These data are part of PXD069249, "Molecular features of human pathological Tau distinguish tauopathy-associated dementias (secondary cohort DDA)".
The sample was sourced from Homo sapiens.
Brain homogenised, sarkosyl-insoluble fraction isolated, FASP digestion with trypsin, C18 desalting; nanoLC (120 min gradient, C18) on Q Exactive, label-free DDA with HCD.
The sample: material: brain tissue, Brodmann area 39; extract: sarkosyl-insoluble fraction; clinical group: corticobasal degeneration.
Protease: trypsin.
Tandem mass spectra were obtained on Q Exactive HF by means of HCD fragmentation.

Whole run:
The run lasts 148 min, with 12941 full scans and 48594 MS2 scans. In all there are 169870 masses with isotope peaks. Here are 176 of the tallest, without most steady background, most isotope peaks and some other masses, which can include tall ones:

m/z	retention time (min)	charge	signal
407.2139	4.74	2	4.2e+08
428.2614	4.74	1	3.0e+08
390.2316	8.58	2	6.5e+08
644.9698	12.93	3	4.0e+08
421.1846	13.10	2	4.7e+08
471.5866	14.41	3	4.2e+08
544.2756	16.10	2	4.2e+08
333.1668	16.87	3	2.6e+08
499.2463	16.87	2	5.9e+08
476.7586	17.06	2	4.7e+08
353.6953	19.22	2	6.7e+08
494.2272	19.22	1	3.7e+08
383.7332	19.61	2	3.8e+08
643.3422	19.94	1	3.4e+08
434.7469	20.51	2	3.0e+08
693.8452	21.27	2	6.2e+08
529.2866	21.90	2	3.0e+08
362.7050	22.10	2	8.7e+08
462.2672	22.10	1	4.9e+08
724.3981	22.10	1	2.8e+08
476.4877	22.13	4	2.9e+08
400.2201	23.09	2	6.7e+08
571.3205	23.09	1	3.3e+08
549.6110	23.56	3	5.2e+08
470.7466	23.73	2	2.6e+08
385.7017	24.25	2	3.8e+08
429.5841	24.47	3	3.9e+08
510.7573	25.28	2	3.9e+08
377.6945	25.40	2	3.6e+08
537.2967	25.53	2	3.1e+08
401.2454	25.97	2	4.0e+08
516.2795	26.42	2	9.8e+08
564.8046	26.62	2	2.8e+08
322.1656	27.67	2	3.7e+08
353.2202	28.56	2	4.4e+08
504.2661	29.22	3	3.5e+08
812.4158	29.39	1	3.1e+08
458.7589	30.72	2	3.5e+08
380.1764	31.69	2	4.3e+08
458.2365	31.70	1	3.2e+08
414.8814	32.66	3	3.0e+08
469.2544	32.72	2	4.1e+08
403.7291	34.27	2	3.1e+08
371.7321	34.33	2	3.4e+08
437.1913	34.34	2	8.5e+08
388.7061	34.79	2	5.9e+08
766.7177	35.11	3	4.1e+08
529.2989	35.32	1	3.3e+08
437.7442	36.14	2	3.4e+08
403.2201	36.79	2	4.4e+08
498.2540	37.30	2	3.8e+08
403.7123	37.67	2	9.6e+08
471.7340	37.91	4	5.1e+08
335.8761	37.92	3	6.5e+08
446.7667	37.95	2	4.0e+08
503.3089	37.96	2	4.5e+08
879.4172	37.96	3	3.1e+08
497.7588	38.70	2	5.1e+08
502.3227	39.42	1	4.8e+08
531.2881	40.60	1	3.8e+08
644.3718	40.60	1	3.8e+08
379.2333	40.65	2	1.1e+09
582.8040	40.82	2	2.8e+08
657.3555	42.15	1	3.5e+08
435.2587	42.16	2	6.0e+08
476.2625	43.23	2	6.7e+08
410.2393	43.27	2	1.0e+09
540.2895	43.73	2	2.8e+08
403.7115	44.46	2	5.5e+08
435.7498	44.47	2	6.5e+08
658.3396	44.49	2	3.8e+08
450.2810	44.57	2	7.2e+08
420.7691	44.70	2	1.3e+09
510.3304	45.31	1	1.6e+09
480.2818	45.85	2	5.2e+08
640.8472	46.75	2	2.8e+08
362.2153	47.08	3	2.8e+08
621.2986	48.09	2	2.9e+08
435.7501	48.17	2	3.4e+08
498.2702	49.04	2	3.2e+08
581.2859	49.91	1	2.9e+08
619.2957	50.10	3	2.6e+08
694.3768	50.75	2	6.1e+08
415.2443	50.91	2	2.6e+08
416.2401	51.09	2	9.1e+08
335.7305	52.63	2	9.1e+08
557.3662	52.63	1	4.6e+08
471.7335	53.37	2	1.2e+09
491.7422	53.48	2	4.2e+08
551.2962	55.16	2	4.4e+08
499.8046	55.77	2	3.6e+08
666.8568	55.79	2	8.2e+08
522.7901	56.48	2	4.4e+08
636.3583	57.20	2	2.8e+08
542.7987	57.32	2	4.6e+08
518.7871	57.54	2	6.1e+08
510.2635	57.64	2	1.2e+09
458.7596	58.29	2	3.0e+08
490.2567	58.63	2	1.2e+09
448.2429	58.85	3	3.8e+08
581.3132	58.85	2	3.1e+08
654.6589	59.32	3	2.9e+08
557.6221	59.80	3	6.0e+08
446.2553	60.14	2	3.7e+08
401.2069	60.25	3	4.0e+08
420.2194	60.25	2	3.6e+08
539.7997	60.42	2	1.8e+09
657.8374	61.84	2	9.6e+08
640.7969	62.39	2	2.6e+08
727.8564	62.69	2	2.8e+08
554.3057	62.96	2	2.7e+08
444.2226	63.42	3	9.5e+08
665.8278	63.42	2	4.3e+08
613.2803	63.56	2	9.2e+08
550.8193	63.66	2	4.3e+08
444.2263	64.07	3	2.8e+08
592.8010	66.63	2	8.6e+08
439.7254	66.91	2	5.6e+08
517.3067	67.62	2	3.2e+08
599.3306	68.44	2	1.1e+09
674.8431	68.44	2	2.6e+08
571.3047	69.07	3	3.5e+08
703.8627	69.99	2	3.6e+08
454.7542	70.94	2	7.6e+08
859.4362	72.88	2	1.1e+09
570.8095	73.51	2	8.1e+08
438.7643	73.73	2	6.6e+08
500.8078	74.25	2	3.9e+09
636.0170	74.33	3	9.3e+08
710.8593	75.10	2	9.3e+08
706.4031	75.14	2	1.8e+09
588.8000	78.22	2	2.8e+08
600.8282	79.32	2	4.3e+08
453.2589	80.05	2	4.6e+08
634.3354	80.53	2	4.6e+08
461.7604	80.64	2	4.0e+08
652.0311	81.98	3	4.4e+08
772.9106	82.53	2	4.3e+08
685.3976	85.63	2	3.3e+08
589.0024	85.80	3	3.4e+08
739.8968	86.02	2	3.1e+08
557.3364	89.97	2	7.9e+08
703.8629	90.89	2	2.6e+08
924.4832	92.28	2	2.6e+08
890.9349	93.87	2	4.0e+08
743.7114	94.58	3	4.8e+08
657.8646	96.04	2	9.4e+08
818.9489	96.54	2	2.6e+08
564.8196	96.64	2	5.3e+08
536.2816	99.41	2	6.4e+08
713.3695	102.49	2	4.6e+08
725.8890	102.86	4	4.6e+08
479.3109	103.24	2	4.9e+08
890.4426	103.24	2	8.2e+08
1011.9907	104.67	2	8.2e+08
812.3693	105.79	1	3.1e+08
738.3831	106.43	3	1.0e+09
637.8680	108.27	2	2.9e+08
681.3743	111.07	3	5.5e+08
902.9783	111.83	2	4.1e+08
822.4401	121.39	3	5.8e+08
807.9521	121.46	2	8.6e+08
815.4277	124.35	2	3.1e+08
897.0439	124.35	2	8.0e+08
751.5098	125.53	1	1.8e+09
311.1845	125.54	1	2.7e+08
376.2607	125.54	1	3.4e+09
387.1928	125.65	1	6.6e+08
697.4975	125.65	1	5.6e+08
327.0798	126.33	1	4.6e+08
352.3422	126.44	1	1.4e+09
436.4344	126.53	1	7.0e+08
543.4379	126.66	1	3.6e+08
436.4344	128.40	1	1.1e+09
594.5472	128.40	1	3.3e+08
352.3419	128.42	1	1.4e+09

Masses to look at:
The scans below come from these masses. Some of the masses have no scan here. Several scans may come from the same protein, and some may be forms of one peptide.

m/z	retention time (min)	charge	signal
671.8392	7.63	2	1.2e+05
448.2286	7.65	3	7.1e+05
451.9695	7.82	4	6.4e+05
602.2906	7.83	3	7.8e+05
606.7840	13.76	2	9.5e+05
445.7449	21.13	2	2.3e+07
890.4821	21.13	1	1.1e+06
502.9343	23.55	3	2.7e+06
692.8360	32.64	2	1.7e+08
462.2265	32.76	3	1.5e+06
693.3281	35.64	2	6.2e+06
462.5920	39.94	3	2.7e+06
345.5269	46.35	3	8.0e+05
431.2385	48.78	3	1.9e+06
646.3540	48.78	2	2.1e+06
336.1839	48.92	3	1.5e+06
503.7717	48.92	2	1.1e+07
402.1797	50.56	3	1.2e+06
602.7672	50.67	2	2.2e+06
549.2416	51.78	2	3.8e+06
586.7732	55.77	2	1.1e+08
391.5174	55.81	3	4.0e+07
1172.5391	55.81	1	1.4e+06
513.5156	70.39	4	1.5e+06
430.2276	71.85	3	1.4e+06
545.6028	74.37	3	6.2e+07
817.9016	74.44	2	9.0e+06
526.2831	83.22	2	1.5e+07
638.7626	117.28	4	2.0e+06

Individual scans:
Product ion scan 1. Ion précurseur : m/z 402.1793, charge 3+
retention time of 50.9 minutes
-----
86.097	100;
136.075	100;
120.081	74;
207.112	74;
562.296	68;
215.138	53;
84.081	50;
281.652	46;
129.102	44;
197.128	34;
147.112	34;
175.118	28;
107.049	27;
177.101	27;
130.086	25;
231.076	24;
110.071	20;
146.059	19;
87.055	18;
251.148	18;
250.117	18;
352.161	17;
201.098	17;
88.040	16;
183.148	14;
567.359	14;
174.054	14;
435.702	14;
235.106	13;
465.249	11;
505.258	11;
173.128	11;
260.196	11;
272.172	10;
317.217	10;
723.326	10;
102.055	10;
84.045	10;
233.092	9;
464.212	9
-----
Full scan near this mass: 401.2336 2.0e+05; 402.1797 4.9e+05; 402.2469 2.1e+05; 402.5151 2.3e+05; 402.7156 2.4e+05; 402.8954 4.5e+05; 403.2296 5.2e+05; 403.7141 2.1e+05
Annotation: 84.081 -> immonium K-NH3, 87.055 -> a(1)+, 88.040 -> immonium D, 120.081 -> immonium F, 129.102 -> y(1)-H2O+, 130.086 -> y(1)-NH3+, 136.075 -> immonium Y, 147.112 -> y(1)+, 250.117 -> a(2)+, 435.702 -> y(6)++, 464.212 -> y(7)++, 505.258 -> y(4)+, 723.326 -> y(5)+
Top hit: NYGFW(diox)DKDK (75%)

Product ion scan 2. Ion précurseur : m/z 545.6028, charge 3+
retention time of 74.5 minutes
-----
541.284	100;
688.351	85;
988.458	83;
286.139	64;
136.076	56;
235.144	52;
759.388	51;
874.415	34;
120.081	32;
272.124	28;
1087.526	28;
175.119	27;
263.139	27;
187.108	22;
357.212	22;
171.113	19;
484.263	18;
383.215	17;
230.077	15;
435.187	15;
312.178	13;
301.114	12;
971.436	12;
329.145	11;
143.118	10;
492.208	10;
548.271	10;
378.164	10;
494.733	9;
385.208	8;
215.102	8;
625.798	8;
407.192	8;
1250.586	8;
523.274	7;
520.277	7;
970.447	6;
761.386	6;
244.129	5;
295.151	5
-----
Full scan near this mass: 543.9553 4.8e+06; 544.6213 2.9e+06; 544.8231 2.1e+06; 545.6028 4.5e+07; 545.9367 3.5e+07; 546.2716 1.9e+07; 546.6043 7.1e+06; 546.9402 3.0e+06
Annotation: 120.081 -> immonium F, 136.076 -> immonium Y, 143.118 -> a(2)+, 171.113 -> b(2)+, 175.119 -> y(1)+, 187.108 -> internal-DV-CO, 215.102 -> internal-DV, 230.077 -> internal-ND, 235.144 -> internal-VY-CO, 263.139 -> internal-VY, 272.124 -> internal-GDV, 286.139 -> b(3)+, 295.151 -> y(2)-NH3+, 301.114 -> internal-NDA, 312.178 -> y(2)+, 329.145 -> internal-VND, 357.212 -> a(4)+, 378.164 -> internal-DVY, 383.215 -> y(3)+, 385.208 -> b(4)+, 435.187 -> internal-GDVY, 484.263 -> y(4)+, 492.208 -> internal-YVND, 494.733 -> y(9)++, 520.277 -> a(5)+, 523.274 -> y(5)-H2O+, 541.284 -> y(5)+, 548.271 -> b(5)+, 625.798 -> y(11)++, 688.351 -> y(6)+, 759.388 -> y(7)+, 761.386 -> b(7)+, 874.415 -> y(8)+, 970.447 -> y(9)-H2O+, 971.436 -> y(9)-NH3+, 988.458 -> y(9)+, 1087.526 -> y(10)+, 1250.586 -> y(11)+
Top hit: LGDVYVNDAFGTAHR (99%)

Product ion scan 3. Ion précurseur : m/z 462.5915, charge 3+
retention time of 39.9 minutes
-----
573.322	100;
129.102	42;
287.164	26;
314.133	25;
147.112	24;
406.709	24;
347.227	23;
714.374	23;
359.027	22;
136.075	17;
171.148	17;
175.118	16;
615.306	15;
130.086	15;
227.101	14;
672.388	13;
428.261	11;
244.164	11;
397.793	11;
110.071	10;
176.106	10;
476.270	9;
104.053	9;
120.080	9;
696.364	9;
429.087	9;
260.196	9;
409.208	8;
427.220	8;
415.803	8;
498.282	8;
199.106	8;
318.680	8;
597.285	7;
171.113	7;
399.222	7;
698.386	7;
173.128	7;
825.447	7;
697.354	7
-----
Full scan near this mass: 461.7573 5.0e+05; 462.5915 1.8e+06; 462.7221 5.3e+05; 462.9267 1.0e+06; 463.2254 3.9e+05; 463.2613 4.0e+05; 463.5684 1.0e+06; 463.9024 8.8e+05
Annotation: 129.102 -> y(1)-H2O+, 130.086 -> y(1)-NH3+, 147.112 -> y(1)+, 199.106 -> internal-PE-CO, 227.101 -> internal-PE, 260.196 -> y(2)+, 287.164 -> y(5)++, 314.133 -> internal-PES, 347.227 -> y(3)+, 427.220 -> internal-PESL, 476.270 -> y(4)+, 573.322 -> y(5)+, 615.306 -> b(6)+, 672.388 -> y(6)+, 696.364 -> b(7)-H2O+, 697.354 -> b(7)-NH3+, 714.374 -> b(7)+
Top hit: VKDQGSVVPESLK (99%)

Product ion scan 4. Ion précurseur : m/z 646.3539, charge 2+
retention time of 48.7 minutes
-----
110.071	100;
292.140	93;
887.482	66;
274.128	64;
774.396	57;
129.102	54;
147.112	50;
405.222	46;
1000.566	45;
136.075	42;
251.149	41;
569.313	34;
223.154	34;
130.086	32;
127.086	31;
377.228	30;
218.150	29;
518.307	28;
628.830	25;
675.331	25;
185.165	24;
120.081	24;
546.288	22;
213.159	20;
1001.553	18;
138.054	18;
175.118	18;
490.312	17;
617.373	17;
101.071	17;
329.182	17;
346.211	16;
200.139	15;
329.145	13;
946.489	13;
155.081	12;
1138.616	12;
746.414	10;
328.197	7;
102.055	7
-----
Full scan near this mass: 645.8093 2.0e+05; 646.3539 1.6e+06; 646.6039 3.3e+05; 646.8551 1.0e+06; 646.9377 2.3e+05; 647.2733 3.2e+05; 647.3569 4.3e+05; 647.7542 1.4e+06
Annotation: 101.071 -> immonium Q, 102.055 -> immonium E, 110.071 -> immonium H, 127.086 -> a(2)+, 129.102 -> y(1)-H2O+, 130.086 -> y(1)-NH3+, 147.112 -> y(1)+, 155.081 -> b(2)+, 185.165 -> internal-LV-CO, 200.139 -> y(2)-H2O+, 213.159 -> internal-LV, 218.150 -> y(2)+, 223.154 -> internal-HL-CO, 251.149 -> internal-HL, 274.128 -> b(3)-H2O+, 292.140 -> b(3)+, 328.197 -> y(3)-H2O+, 329.145 -> internal-AEQ, 329.182 -> y(3)-NH3+, 346.211 -> y(3)+, 377.228 -> a(4)+, 405.222 -> b(4)+, 490.312 -> a(5)+, 518.307 -> b(5)+, 546.288 -> y(5)+, 569.313 -> y(10)++, 617.373 -> b(6)+, 675.331 -> y(6)+, 746.414 -> b(7)+, 774.396 -> y(7)+, 887.482 -> y(8)+, 946.489 -> b(9)+, 1000.566 -> y(9)+
Top hit: GPHLLVEAEQAK (99%)

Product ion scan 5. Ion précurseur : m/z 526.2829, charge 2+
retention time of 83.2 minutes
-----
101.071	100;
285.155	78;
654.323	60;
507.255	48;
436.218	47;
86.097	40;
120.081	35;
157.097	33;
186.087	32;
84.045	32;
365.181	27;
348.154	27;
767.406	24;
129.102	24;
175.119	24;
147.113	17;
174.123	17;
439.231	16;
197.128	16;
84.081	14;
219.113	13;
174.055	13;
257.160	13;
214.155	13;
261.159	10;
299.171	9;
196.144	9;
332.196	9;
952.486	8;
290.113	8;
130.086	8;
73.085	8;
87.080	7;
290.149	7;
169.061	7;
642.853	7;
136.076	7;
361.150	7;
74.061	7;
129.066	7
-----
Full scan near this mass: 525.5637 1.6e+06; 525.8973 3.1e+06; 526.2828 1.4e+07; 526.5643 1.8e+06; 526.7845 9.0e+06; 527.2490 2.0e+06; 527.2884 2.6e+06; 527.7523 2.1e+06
Annotation: 84.045 -> immonium Q-NH3, 84.081 -> immonium K-NH3, 86.097 -> immonium L/I, 101.071 -> immonium Q, 120.081 -> immonium F, 129.102 -> a(2)+, 130.086 -> y(1)-NH3+, 147.113 -> y(1)+, 157.097 -> b(2)+, 186.087 -> internal-GQ, 219.113 -> internal-FA, 257.160 -> a(3)+, 261.159 -> internal-IF, 285.155 -> b(3)+, 290.113 -> internal-AW(diox), 290.149 -> internal-FAA, 299.171 -> internal-GQI, 332.196 -> internal-IFA, 348.154 -> y(2)-NH3+, 361.150 -> internal-AAW(diox), 365.181 -> y(2)+, 436.218 -> y(3)+, 507.255 -> y(4)+, 654.323 -> y(5)+, 767.406 -> y(6)+, 952.486 -> y(8)+
Top hit: VGQIFAAW(diox)K (90%)

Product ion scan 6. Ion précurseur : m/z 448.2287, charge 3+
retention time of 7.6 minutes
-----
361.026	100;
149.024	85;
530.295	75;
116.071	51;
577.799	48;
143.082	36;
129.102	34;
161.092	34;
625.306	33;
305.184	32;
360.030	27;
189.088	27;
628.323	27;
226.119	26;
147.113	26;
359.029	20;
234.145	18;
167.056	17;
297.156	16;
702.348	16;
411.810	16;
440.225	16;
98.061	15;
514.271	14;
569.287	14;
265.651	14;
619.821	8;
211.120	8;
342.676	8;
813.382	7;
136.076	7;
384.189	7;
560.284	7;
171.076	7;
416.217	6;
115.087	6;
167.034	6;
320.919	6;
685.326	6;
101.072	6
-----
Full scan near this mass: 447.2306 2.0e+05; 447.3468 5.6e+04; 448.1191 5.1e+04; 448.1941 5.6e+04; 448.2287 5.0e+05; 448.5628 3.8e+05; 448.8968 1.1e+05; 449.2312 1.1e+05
Annotation: 101.072 -> immonium Q, 129.102 -> y(1)-H2O+, 147.113 -> y(1)+, 161.092 -> a(2)+, 171.076 -> b(2)-H2O+, 189.088 -> b(2)+, 234.145 -> y(2)+, 265.651 -> y(5)++, 297.156 -> internal-PQA, 305.184 -> y(3)+, 384.189 -> internal-PQAS, 440.225 -> internal-ARPN(deam), 530.295 -> y(5)+, 569.287 -> y(11)-NH3++, 577.799 -> y(11)++, 628.323 -> y(12)++, 685.326 -> b(7)+, 813.382 -> b(8)+
Top hit: STARPN(deam)GQPQASK (90%)

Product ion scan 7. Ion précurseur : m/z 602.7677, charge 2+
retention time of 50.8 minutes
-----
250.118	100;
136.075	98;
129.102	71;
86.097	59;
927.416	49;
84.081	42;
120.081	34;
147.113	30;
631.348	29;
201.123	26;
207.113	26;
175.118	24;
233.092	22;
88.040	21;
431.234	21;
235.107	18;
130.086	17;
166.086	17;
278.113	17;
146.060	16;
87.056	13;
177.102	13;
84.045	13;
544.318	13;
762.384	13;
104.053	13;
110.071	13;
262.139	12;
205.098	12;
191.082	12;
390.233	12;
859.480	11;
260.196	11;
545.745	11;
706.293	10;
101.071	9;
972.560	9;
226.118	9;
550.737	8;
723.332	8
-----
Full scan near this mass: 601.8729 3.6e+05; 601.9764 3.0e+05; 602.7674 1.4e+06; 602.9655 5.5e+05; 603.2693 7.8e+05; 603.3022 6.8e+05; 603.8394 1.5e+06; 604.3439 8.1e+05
Annotation: 84.081 -> immonium K-NH3, 87.056 -> a(1)+, 88.040 -> immonium D, 120.081 -> immonium F, 129.102 -> y(1)-H2O+, 130.086 -> y(1)-NH3+, 136.075 -> immonium Y, 147.113 -> y(1)+, 177.102 -> internal-GF-CO, 205.098 -> internal-GF, 250.118 -> a(2)+, 262.139 -> y(2)+, 278.113 -> b(2)+, 390.233 -> y(3)+, 545.745 -> y(8)++, 706.293 -> y(5)-NH3+, 723.332 -> y(5)+, 927.416 -> y(7)+
Top hit: NYGFW(diox)DKDK (90%)

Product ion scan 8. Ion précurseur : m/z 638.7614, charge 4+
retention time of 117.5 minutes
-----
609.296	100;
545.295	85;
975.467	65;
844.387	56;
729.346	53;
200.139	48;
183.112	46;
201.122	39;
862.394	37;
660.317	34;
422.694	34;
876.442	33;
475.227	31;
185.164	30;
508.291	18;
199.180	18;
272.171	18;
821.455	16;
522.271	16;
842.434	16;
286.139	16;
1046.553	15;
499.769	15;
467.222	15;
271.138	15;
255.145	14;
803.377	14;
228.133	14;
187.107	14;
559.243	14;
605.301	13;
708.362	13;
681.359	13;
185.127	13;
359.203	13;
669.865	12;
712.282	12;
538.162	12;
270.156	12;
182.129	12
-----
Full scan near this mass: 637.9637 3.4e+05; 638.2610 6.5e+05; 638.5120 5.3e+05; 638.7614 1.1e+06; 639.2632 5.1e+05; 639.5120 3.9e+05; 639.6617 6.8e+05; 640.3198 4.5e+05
Annotation: none made
Top hit: not identified

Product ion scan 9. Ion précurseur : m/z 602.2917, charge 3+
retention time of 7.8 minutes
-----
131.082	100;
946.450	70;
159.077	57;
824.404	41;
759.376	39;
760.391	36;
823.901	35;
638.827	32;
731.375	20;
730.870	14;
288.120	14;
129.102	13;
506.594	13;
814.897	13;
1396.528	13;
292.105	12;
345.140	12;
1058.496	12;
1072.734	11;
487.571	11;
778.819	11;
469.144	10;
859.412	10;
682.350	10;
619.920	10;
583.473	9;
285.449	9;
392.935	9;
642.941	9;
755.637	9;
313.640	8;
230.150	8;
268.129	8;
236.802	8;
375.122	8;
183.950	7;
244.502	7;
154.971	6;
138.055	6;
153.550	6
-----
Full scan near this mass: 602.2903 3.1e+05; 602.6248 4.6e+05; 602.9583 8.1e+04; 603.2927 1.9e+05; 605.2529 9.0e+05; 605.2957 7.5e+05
Annotation: 129.102 -> y(1)-H2O+, 131.082 -> a(2)+, 159.077 -> b(2)+, 230.150 -> internal-TK, 288.120 -> b(3)+, 345.140 -> b(4)+, 638.827 -> y(11)++, 682.350 -> y(12)++, 730.870 -> y(13)++, 731.375 -> y(13)++ M+1, 759.376 -> y(14)++, 814.897 -> y(15)-H2O++, 823.901 -> y(15)++, 824.404 -> y(15)++ M+1, 859.412 -> b(9)+, 946.450 -> y(8)+
Top hit: SAEGPSTTKPDDKEQSK (90%)

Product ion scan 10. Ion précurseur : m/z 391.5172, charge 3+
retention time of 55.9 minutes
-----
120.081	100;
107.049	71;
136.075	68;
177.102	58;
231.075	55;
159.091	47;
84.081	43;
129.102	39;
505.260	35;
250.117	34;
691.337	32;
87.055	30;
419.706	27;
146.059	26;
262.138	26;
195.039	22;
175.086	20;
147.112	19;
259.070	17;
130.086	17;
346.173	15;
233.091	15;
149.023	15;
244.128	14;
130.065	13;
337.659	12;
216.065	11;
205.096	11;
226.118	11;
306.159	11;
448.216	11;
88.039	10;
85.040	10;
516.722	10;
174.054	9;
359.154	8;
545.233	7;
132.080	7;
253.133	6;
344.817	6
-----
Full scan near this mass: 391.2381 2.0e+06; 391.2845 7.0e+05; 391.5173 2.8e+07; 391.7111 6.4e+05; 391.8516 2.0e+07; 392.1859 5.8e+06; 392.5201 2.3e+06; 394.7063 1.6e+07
Compared with scan 7, this peptide measures about 31.99 Da lighter. The peaks in common include scan 7's y(1)+ and y(2)+. Moved by the same mass: scan 7's y(5)+ to 691.337.
Annotation: 84.081 -> immonium K-NH3, 87.055 -> a(1)+, 88.039 -> immonium D, 120.081 -> immonium F, 129.102 -> y(1)-H2O+, 130.086 -> y(1)-NH3+, 136.075 -> immonium Y, 147.112 -> y(1)+, 159.091 -> immonium W, 177.102 -> internal-GF-CO, 205.096 -> internal-GF, 244.128 -> y(2)-H2O+, 250.117 -> a(2)+, 253.133 -> y(4)++, 262.138 -> y(2)+, 337.659 -> y(5)-NH3++, 346.173 -> y(5)++, 359.154 -> internal-DKD, 419.706 -> y(6)++, 448.216 -> y(7)++, 505.260 -> y(4)+, 545.233 -> internal-WDKD, 691.337 -> y(5)+
Top hit: NYGFWDKDK (99%)

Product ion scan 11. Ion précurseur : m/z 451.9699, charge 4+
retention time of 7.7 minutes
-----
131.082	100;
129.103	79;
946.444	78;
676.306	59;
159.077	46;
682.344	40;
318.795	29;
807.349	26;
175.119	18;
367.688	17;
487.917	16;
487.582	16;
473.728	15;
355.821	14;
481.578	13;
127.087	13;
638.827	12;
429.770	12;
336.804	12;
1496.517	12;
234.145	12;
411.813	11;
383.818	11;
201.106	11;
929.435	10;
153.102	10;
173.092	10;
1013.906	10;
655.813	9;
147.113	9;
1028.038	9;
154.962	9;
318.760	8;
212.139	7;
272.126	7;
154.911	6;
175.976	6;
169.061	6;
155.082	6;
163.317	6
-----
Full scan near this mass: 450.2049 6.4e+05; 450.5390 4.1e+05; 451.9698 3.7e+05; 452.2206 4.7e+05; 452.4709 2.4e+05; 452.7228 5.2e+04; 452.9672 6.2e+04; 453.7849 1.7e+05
Same neutral mass as scan 9, at another charge and at about the same time. Shared peaks include scan 9's b(2)+, y(8)+, y(11)++ and y(12)++.
Annotation: 127.087 -> internal-GP-CO, 129.103 -> y(1)-H2O+, 131.082 -> a(2)+, 147.113 -> y(1)+, 155.082 -> internal-GP, 159.077 -> b(2)+, 173.092 -> y(3)-NH3++, 234.145 -> y(2)+, 367.688 -> y(6)++, 473.728 -> y(8)++, 487.582 -> y(13)+++, 487.917 -> y(13)+++ M+1, 638.827 -> y(11)++, 682.344 -> y(12)++, 929.435 -> y(8)-NH3+, 946.444 -> y(8)+
Top hit: SAEGPSTTKPDDKEQSK (99%)

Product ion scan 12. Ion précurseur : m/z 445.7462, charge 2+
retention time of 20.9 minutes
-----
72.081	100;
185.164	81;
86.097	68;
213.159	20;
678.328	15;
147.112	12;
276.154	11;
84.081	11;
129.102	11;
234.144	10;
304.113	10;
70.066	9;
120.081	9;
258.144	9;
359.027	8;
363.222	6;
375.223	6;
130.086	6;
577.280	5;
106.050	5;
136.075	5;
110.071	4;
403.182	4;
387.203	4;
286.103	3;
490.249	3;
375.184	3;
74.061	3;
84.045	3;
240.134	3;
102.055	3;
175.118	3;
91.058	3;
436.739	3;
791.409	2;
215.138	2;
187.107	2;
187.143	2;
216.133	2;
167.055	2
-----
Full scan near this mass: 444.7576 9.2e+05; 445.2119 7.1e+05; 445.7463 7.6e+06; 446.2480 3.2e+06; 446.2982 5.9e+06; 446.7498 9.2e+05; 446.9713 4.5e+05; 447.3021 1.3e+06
Annotation: 72.081 -> immonium V, 74.061 -> immonium T, 84.045 -> immonium E-H2O, 84.081 -> immonium K-NH3, 86.097 -> immonium L/I, 102.055 -> immonium E, 129.102 -> y(1)-H2O+, 130.086 -> y(1)-NH3+, 147.112 -> y(1)+, 185.164 -> a(2)+, 187.143 -> internal-LT-CO, 213.159 -> b(2)+, 215.138 -> internal-LT, 258.144 -> y(2)-H2O+, 276.154 -> y(2)+, 286.103 -> internal-TSD-H2O, 304.113 -> internal-TSD, 375.223 -> y(3)+, 387.203 -> y(7)-H2O++, 403.182 -> internal-TSDV, 436.739 -> p-H2O++, 490.249 -> y(4)+, 577.280 -> y(5)+, 678.328 -> y(6)+, 791.409 -> y(7)+
Top hit: VLTSDVEK (99%)

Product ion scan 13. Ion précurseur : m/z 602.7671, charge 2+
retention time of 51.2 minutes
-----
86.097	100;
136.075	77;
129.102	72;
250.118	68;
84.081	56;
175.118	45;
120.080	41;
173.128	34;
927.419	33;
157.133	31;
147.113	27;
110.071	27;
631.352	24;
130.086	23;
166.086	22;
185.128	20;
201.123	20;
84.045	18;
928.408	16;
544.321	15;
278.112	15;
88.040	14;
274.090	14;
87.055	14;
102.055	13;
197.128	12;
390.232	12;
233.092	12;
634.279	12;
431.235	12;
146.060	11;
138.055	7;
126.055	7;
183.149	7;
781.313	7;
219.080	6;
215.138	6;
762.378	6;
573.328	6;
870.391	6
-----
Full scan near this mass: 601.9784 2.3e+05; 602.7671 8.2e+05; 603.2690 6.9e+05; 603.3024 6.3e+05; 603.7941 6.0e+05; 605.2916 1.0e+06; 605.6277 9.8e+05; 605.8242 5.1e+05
The same precursor as scan 7 and at about the same time. Recurring here: scan 7's b(2)+, y(1)+, y(3)+ and y(7)+.
Annotation: 84.081 -> immonium K-NH3, 87.055 -> a(1)+, 88.040 -> immonium D, 120.080 -> immonium F, 129.102 -> y(1)-H2O+, 130.086 -> y(1)-NH3+, 136.075 -> immonium Y, 147.113 -> y(1)+, 250.118 -> a(2)+, 278.112 -> b(2)+, 390.232 -> y(3)+, 870.391 -> y(6)+, 927.419 -> y(7)+
Top hit: NYGFW(diox)DKDK (65%)

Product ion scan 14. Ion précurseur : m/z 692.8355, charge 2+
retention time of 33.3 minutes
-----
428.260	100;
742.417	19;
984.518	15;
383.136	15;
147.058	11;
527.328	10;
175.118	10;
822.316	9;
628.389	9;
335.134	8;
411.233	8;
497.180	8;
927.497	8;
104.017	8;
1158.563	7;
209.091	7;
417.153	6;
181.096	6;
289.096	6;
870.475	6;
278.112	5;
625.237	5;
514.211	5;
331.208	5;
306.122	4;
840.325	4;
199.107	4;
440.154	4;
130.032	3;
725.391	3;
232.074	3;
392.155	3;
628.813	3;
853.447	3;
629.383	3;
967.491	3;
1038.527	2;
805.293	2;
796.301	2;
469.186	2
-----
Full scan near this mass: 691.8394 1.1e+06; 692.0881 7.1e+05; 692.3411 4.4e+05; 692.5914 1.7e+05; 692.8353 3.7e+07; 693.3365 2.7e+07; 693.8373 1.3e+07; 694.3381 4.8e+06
Annotation: 175.118 -> y(1)+, 199.107 -> a(2)+, 209.091 -> b(2)-H2O+, 232.074 -> internal-C(pam)G, 289.096 -> internal-C(pam)GG, 331.208 -> y(3)+, 383.136 -> b(3)-H2O+, 411.233 -> y(4)-NH3+, 417.153 -> internal-C(pam)GGQ, 428.260 -> y(4)+, 440.154 -> b(4)-H2O+, 497.180 -> b(5)-H2O+, 527.328 -> y(5)+, 625.237 -> b(6)-H2O+, 725.391 -> y(7)-NH3+, 742.417 -> y(7)+, 840.325 -> b(8)-H2O+, 853.447 -> y(8)-NH3+, 870.475 -> y(8)+, 927.497 -> y(9)+, 967.491 -> y(10)-NH3+, 984.518 -> y(10)+, 1158.563 -> y(11)+
Top hit: EPC(pam)GGQNTVPGVR (99%)

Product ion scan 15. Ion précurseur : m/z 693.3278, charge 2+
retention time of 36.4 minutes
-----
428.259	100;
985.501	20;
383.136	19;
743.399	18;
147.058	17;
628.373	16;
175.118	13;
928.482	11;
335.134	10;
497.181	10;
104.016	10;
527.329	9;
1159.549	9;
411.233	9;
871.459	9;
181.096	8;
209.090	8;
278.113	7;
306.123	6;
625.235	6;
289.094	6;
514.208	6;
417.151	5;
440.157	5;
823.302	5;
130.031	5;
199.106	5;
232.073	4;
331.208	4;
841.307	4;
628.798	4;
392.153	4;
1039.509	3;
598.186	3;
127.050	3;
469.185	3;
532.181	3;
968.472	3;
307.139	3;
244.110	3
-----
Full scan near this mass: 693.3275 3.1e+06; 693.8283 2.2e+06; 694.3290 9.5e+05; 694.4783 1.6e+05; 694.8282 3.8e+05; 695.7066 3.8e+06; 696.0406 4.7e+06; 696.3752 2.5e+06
Against scan 14, the neutral mass is about 0.98 Da heavier. The peaks in common include scan 14's y(1)+, y(3)+, y(4)+ and y(5)+. Shifted by that mass: scan 14's y(7)+ to 743.399, y(8)+ to 871.459, y(9)+ to 928.482, y(10)+ to 985.501, y(11)+ to 1159.549.
Annotation: 175.118 -> y(1)+, 199.106 -> a(2)+, 209.090 -> b(2)-H2O+, 232.073 -> internal-C(pam)G, 289.094 -> internal-C(pam)GG, 331.208 -> y(3)+, 383.136 -> b(3)-H2O+, 411.233 -> y(4)-NH3+, 417.151 -> internal-C(pam)GGQ, 428.259 -> y(4)+, 440.157 -> b(4)-H2O+, 497.181 -> b(5)-H2O+, 514.208 -> internal-PC(pam)GGQ, 527.329 -> y(5)+, 625.235 -> b(6)-H2O+, 628.373 -> y(6)+, 628.798 -> y(12)++, 743.399 -> y(7)+, 841.307 -> b(8)-H2O+, 871.459 -> y(8)+, 928.482 -> y(9)+, 968.472 -> y(10)-NH3+, 985.501 -> y(10)+, 1159.549 -> y(11)+
Top hit: EPC(pam)GGQN(deam)TVPGVR (99%)

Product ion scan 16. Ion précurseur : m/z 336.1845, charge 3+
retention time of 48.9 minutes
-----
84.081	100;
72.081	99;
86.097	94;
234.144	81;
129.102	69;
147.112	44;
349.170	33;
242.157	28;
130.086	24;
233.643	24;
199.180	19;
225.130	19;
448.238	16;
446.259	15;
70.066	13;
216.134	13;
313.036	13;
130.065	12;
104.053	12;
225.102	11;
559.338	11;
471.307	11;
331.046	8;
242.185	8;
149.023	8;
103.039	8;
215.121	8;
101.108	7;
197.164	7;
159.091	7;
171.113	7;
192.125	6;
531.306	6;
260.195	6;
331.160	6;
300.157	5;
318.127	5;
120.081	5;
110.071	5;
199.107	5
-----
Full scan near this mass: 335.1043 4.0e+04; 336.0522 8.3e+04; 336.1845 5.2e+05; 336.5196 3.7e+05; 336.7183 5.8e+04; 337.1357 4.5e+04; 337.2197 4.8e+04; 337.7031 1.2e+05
Annotation: 72.081 -> immonium V, 84.081 -> immonium K-NH3, 86.097 -> immonium L/I, 101.108 -> a(1)+, 104.053 -> immonium M, 129.102 -> y(1)-H2O+, 130.086 -> y(1)-NH3+, 147.112 -> y(1)+, 159.091 -> immonium W, 216.134 -> y(2)-H2O+, 234.144 -> y(2)+, 242.185 -> b(2)+, 318.127 -> internal-WM, 331.160 -> y(3)-H2O+, 349.170 -> y(3)+, 448.238 -> y(4)+
Top hit: KIWMVDSK (99%)

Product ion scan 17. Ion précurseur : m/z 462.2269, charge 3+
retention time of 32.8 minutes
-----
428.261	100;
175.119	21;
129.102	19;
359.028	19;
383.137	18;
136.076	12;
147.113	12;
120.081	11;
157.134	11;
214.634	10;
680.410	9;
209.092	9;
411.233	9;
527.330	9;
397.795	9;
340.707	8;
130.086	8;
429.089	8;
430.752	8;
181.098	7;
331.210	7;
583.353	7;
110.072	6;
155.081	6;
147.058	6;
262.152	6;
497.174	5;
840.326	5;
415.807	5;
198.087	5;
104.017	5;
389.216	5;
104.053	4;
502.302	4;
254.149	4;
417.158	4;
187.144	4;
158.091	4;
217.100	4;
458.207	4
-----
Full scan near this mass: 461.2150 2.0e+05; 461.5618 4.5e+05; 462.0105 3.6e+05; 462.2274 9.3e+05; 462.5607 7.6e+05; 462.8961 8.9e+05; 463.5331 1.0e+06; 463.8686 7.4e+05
The same neutral mass as scan 14, in a different charge state and at about the same time. Shared peaks include scan 14's y(1)+, y(3)+, y(4)+ and y(5)+.
Annotation: 155.081 -> internal-PG, 158.091 -> y(1)-NH3+, 175.119 -> y(1)+, 209.092 -> b(2)-H2O+, 214.634 -> y(4)++, 254.149 -> internal-VPG, 331.210 -> y(3)+, 383.137 -> b(3)-H2O+, 411.233 -> y(4)-NH3+, 417.158 -> internal-C(pam)GGQ, 428.261 -> y(4)+, 527.330 -> y(5)+, 840.326 -> b(8)-H2O+
Top hit: EPC(pam)GGQNTVPGVR (90%)

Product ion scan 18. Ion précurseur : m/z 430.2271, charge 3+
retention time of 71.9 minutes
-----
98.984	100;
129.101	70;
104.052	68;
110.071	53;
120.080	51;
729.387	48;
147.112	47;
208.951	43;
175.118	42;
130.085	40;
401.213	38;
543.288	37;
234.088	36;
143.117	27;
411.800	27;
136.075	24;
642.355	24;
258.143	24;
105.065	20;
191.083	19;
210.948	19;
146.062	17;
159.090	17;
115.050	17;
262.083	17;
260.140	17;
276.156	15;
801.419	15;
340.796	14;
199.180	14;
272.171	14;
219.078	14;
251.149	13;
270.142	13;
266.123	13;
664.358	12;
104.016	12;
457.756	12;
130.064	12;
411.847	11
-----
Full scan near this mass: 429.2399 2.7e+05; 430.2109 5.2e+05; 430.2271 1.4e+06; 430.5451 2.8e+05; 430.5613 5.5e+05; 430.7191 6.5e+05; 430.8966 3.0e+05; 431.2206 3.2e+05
Annotation: 110.071 -> immonium H, 120.080 -> immonium F, 129.101 -> y(1)-H2O+, 130.085 -> y(1)-NH3+, 147.112 -> y(1)+, 234.088 -> a(2)+, 258.143 -> y(2)-H2O+, 260.140 -> y(4)-NH3++, 262.083 -> b(2)+, 276.156 -> y(2)+, 401.213 -> y(6)++, 457.756 -> y(7)++, 664.358 -> y(5)+, 801.419 -> y(6)+
Top hit: SC(pam)LLHQFIEK (99%)

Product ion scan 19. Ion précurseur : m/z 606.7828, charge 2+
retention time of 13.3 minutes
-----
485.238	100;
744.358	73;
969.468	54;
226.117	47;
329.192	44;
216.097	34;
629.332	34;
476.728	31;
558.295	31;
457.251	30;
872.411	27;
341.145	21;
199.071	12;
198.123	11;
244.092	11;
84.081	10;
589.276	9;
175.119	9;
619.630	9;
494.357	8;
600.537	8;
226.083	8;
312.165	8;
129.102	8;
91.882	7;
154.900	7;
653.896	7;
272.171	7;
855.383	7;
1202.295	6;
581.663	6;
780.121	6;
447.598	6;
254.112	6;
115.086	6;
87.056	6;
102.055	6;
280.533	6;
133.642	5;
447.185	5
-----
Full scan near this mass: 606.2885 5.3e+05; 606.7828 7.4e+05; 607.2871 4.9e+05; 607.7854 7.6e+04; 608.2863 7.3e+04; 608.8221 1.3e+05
Annotation: 87.056 -> a(1)+, 102.055 -> immonium E, 175.119 -> y(1)+, 198.123 -> internal-PQ-CO, 216.097 -> a(2)+, 226.083 -> b(2)-H2O+, 226.117 -> internal-PQ, 244.092 -> b(2)+, 312.165 -> y(3)-NH3+, 329.192 -> y(3)+, 341.145 -> b(3)+, 457.251 -> y(5)+, 476.728 -> y(10)-NH3++, 485.238 -> y(10)++, 558.295 -> y(6)+, 629.332 -> y(7)+, 744.358 -> y(8)+, 855.383 -> y(9)-NH3+, 872.411 -> y(9)+, 969.468 -> y(10)+
Top hit: NEPQN(deam)ATGAPGR (99%)

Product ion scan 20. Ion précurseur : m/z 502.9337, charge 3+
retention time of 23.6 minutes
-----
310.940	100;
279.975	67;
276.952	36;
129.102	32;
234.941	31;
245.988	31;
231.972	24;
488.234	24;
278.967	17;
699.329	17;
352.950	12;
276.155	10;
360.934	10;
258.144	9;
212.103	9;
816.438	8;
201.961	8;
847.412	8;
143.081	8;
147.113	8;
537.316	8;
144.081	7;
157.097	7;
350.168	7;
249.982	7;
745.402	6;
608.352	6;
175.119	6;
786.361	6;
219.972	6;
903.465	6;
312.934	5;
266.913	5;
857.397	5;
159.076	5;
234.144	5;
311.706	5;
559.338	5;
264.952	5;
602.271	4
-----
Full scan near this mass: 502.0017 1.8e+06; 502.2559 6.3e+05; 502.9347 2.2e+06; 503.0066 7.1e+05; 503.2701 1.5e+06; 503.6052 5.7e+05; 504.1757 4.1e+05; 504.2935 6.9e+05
Annotation: 129.102 -> y(1)-H2O+, 147.113 -> y(1)+, 258.144 -> y(2)-H2O+, 276.155 -> y(2)+, 350.168 -> y(6)++, 488.234 -> y(4)+, 537.316 -> b(5)+, 602.271 -> y(5)+, 699.329 -> y(6)+, 786.361 -> y(7)+, 857.397 -> y(8)+
Top hit: KHSAILASPNPDEK (99%)

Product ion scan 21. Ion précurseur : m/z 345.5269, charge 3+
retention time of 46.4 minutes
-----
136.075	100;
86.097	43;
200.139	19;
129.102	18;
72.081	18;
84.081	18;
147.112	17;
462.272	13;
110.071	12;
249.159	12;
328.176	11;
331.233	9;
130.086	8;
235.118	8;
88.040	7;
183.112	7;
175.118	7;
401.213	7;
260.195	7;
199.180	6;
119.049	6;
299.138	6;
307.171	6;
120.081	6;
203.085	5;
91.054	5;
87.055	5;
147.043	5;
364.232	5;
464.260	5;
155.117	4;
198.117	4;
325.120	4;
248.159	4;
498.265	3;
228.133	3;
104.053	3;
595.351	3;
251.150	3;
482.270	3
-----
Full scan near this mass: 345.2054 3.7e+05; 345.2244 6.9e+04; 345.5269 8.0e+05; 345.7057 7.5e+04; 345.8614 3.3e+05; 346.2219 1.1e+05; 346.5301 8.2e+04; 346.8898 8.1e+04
Annotation: 84.081 -> immonium K-NH3, 86.097 -> immonium L/I, 110.071 -> immonium H, 129.102 -> y(1)-H2O+, 130.086 -> y(1)-NH3+, 136.075 -> immonium Y, 147.112 -> y(1)+, 235.118 -> internal-HP, 248.159 -> y(2)+, 251.150 -> internal-IH, 299.138 -> a(2)+, 364.232 -> internal-LIH, 464.260 -> y(4)-H2O+, 482.270 -> y(4)+, 595.351 -> y(5)+
Top hit: YYLIHPTK (65%)

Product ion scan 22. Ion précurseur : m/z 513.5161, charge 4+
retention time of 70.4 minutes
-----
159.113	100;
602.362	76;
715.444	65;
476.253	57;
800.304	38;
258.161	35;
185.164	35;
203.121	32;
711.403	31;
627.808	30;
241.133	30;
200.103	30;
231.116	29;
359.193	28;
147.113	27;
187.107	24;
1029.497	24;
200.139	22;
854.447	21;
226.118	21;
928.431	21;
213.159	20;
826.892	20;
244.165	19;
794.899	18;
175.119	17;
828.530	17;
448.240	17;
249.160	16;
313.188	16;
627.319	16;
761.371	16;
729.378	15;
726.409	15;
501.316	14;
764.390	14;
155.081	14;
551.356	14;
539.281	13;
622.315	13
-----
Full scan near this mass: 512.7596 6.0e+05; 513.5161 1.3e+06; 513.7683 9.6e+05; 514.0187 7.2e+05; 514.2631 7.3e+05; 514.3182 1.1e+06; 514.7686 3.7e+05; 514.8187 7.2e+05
Annotation: 147.113 -> y(1)+, 159.113 -> a(2)+, 187.107 -> b(2)+, 359.193 -> y(3)+, 539.281 -> y(5)-CH4SO+, 622.315 -> y(17)+++, 729.378 -> y(14)-CH4SO++, 761.371 -> y(14)++, 794.899 -> y(15)-CH4SO++, 826.892 -> y(15)++
Top hit: SVVLMSHLGRPDGVPM(ox)PDK (25%)

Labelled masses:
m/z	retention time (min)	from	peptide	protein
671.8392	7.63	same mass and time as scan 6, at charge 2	STARPN(deam)GQPQASK	RAB5B
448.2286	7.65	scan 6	STARPN(deam)GQPQASK	RAB5B
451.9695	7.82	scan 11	SAEGPSTTKPDDKEQSK	MAP6
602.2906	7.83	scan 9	SAEGPSTTKPDDKEQSK	MAP6
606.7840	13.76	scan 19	NEPQN(deam)ATGAPGR	RAB5C
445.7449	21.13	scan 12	VLTSDVEK	ME3
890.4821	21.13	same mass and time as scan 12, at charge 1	VLTSDVEK	ME3
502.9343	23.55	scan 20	KHSAILASPNPDEK	STX1A
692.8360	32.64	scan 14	EPC(pam)GGQNTVPGVR	HAPLN1
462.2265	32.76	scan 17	EPC(pam)GGQNTVPGVR	HAPLN1
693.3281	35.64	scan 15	EPC(pam)GGQN(deam)TVPGVR	HAPLN1
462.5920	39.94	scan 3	VKDQGSVVPESLK	MAP6
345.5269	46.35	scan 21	YYLIHPTK (uncertain)	HAPLN1, if the peptide is right
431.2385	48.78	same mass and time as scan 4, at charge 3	GPHLLVEAEQAK	HAPLN1
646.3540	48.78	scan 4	GPHLLVEAEQAK	HAPLN1
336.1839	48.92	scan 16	KIWMVDSK	ME3
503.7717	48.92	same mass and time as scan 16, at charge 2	KIWMVDSK	ME3
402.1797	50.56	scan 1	NYGFW(diox)DKDK (uncertain)	HAPLN1, if the peptide is right
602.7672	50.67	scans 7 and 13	NYGFW(diox)DKDK	HAPLN1
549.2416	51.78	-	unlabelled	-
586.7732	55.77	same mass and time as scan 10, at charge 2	NYGFWDKDK	HAPLN1
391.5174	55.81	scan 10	NYGFWDKDK	HAPLN1
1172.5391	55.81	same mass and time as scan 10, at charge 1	NYGFWDKDK	HAPLN1
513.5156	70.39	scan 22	SVVLMSHLGRPDGVPM(ox)PDK (only a guess)	PGK1, if the peptide is right
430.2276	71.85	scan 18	SC(pam)LLHQFIEK	RAB4A
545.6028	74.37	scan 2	LGDVYVNDAFGTAHR	PGK1 (or a close relative)
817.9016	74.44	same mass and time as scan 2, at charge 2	LGDVYVNDAFGTAHR	PGK1 (or a close relative)
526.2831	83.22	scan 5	VGQIFAAW(diox)K	HAPLN1 (or a close relative)
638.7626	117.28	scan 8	unlabelled	-

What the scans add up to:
- Scans 3, 9 and 11: 2 peptides of Microtubule-associated protein 6 (MAP6, Q96JE9). These scans cover residues 412-428 and 548-560 of its 813 residues.
- Scans 4, 5, 7, 10, 14, 15 and 17: 4 peptides of Hyaluronan and proteoglycan link protein 1 (HAPLN1, P10915). These scans cover residues 37-48, 224-245 and 289-297 of its 354 residues. 1 of the peptides could also come from a close relative. Scans 1, 13 and 21 may belong here too.
- Scans 12 and 16: 2 peptides of NADP-dependent malic enzyme, mitochondrial (ME3, Q16798). These scans cover residues 124-131 and 365-372 of its 604 residues.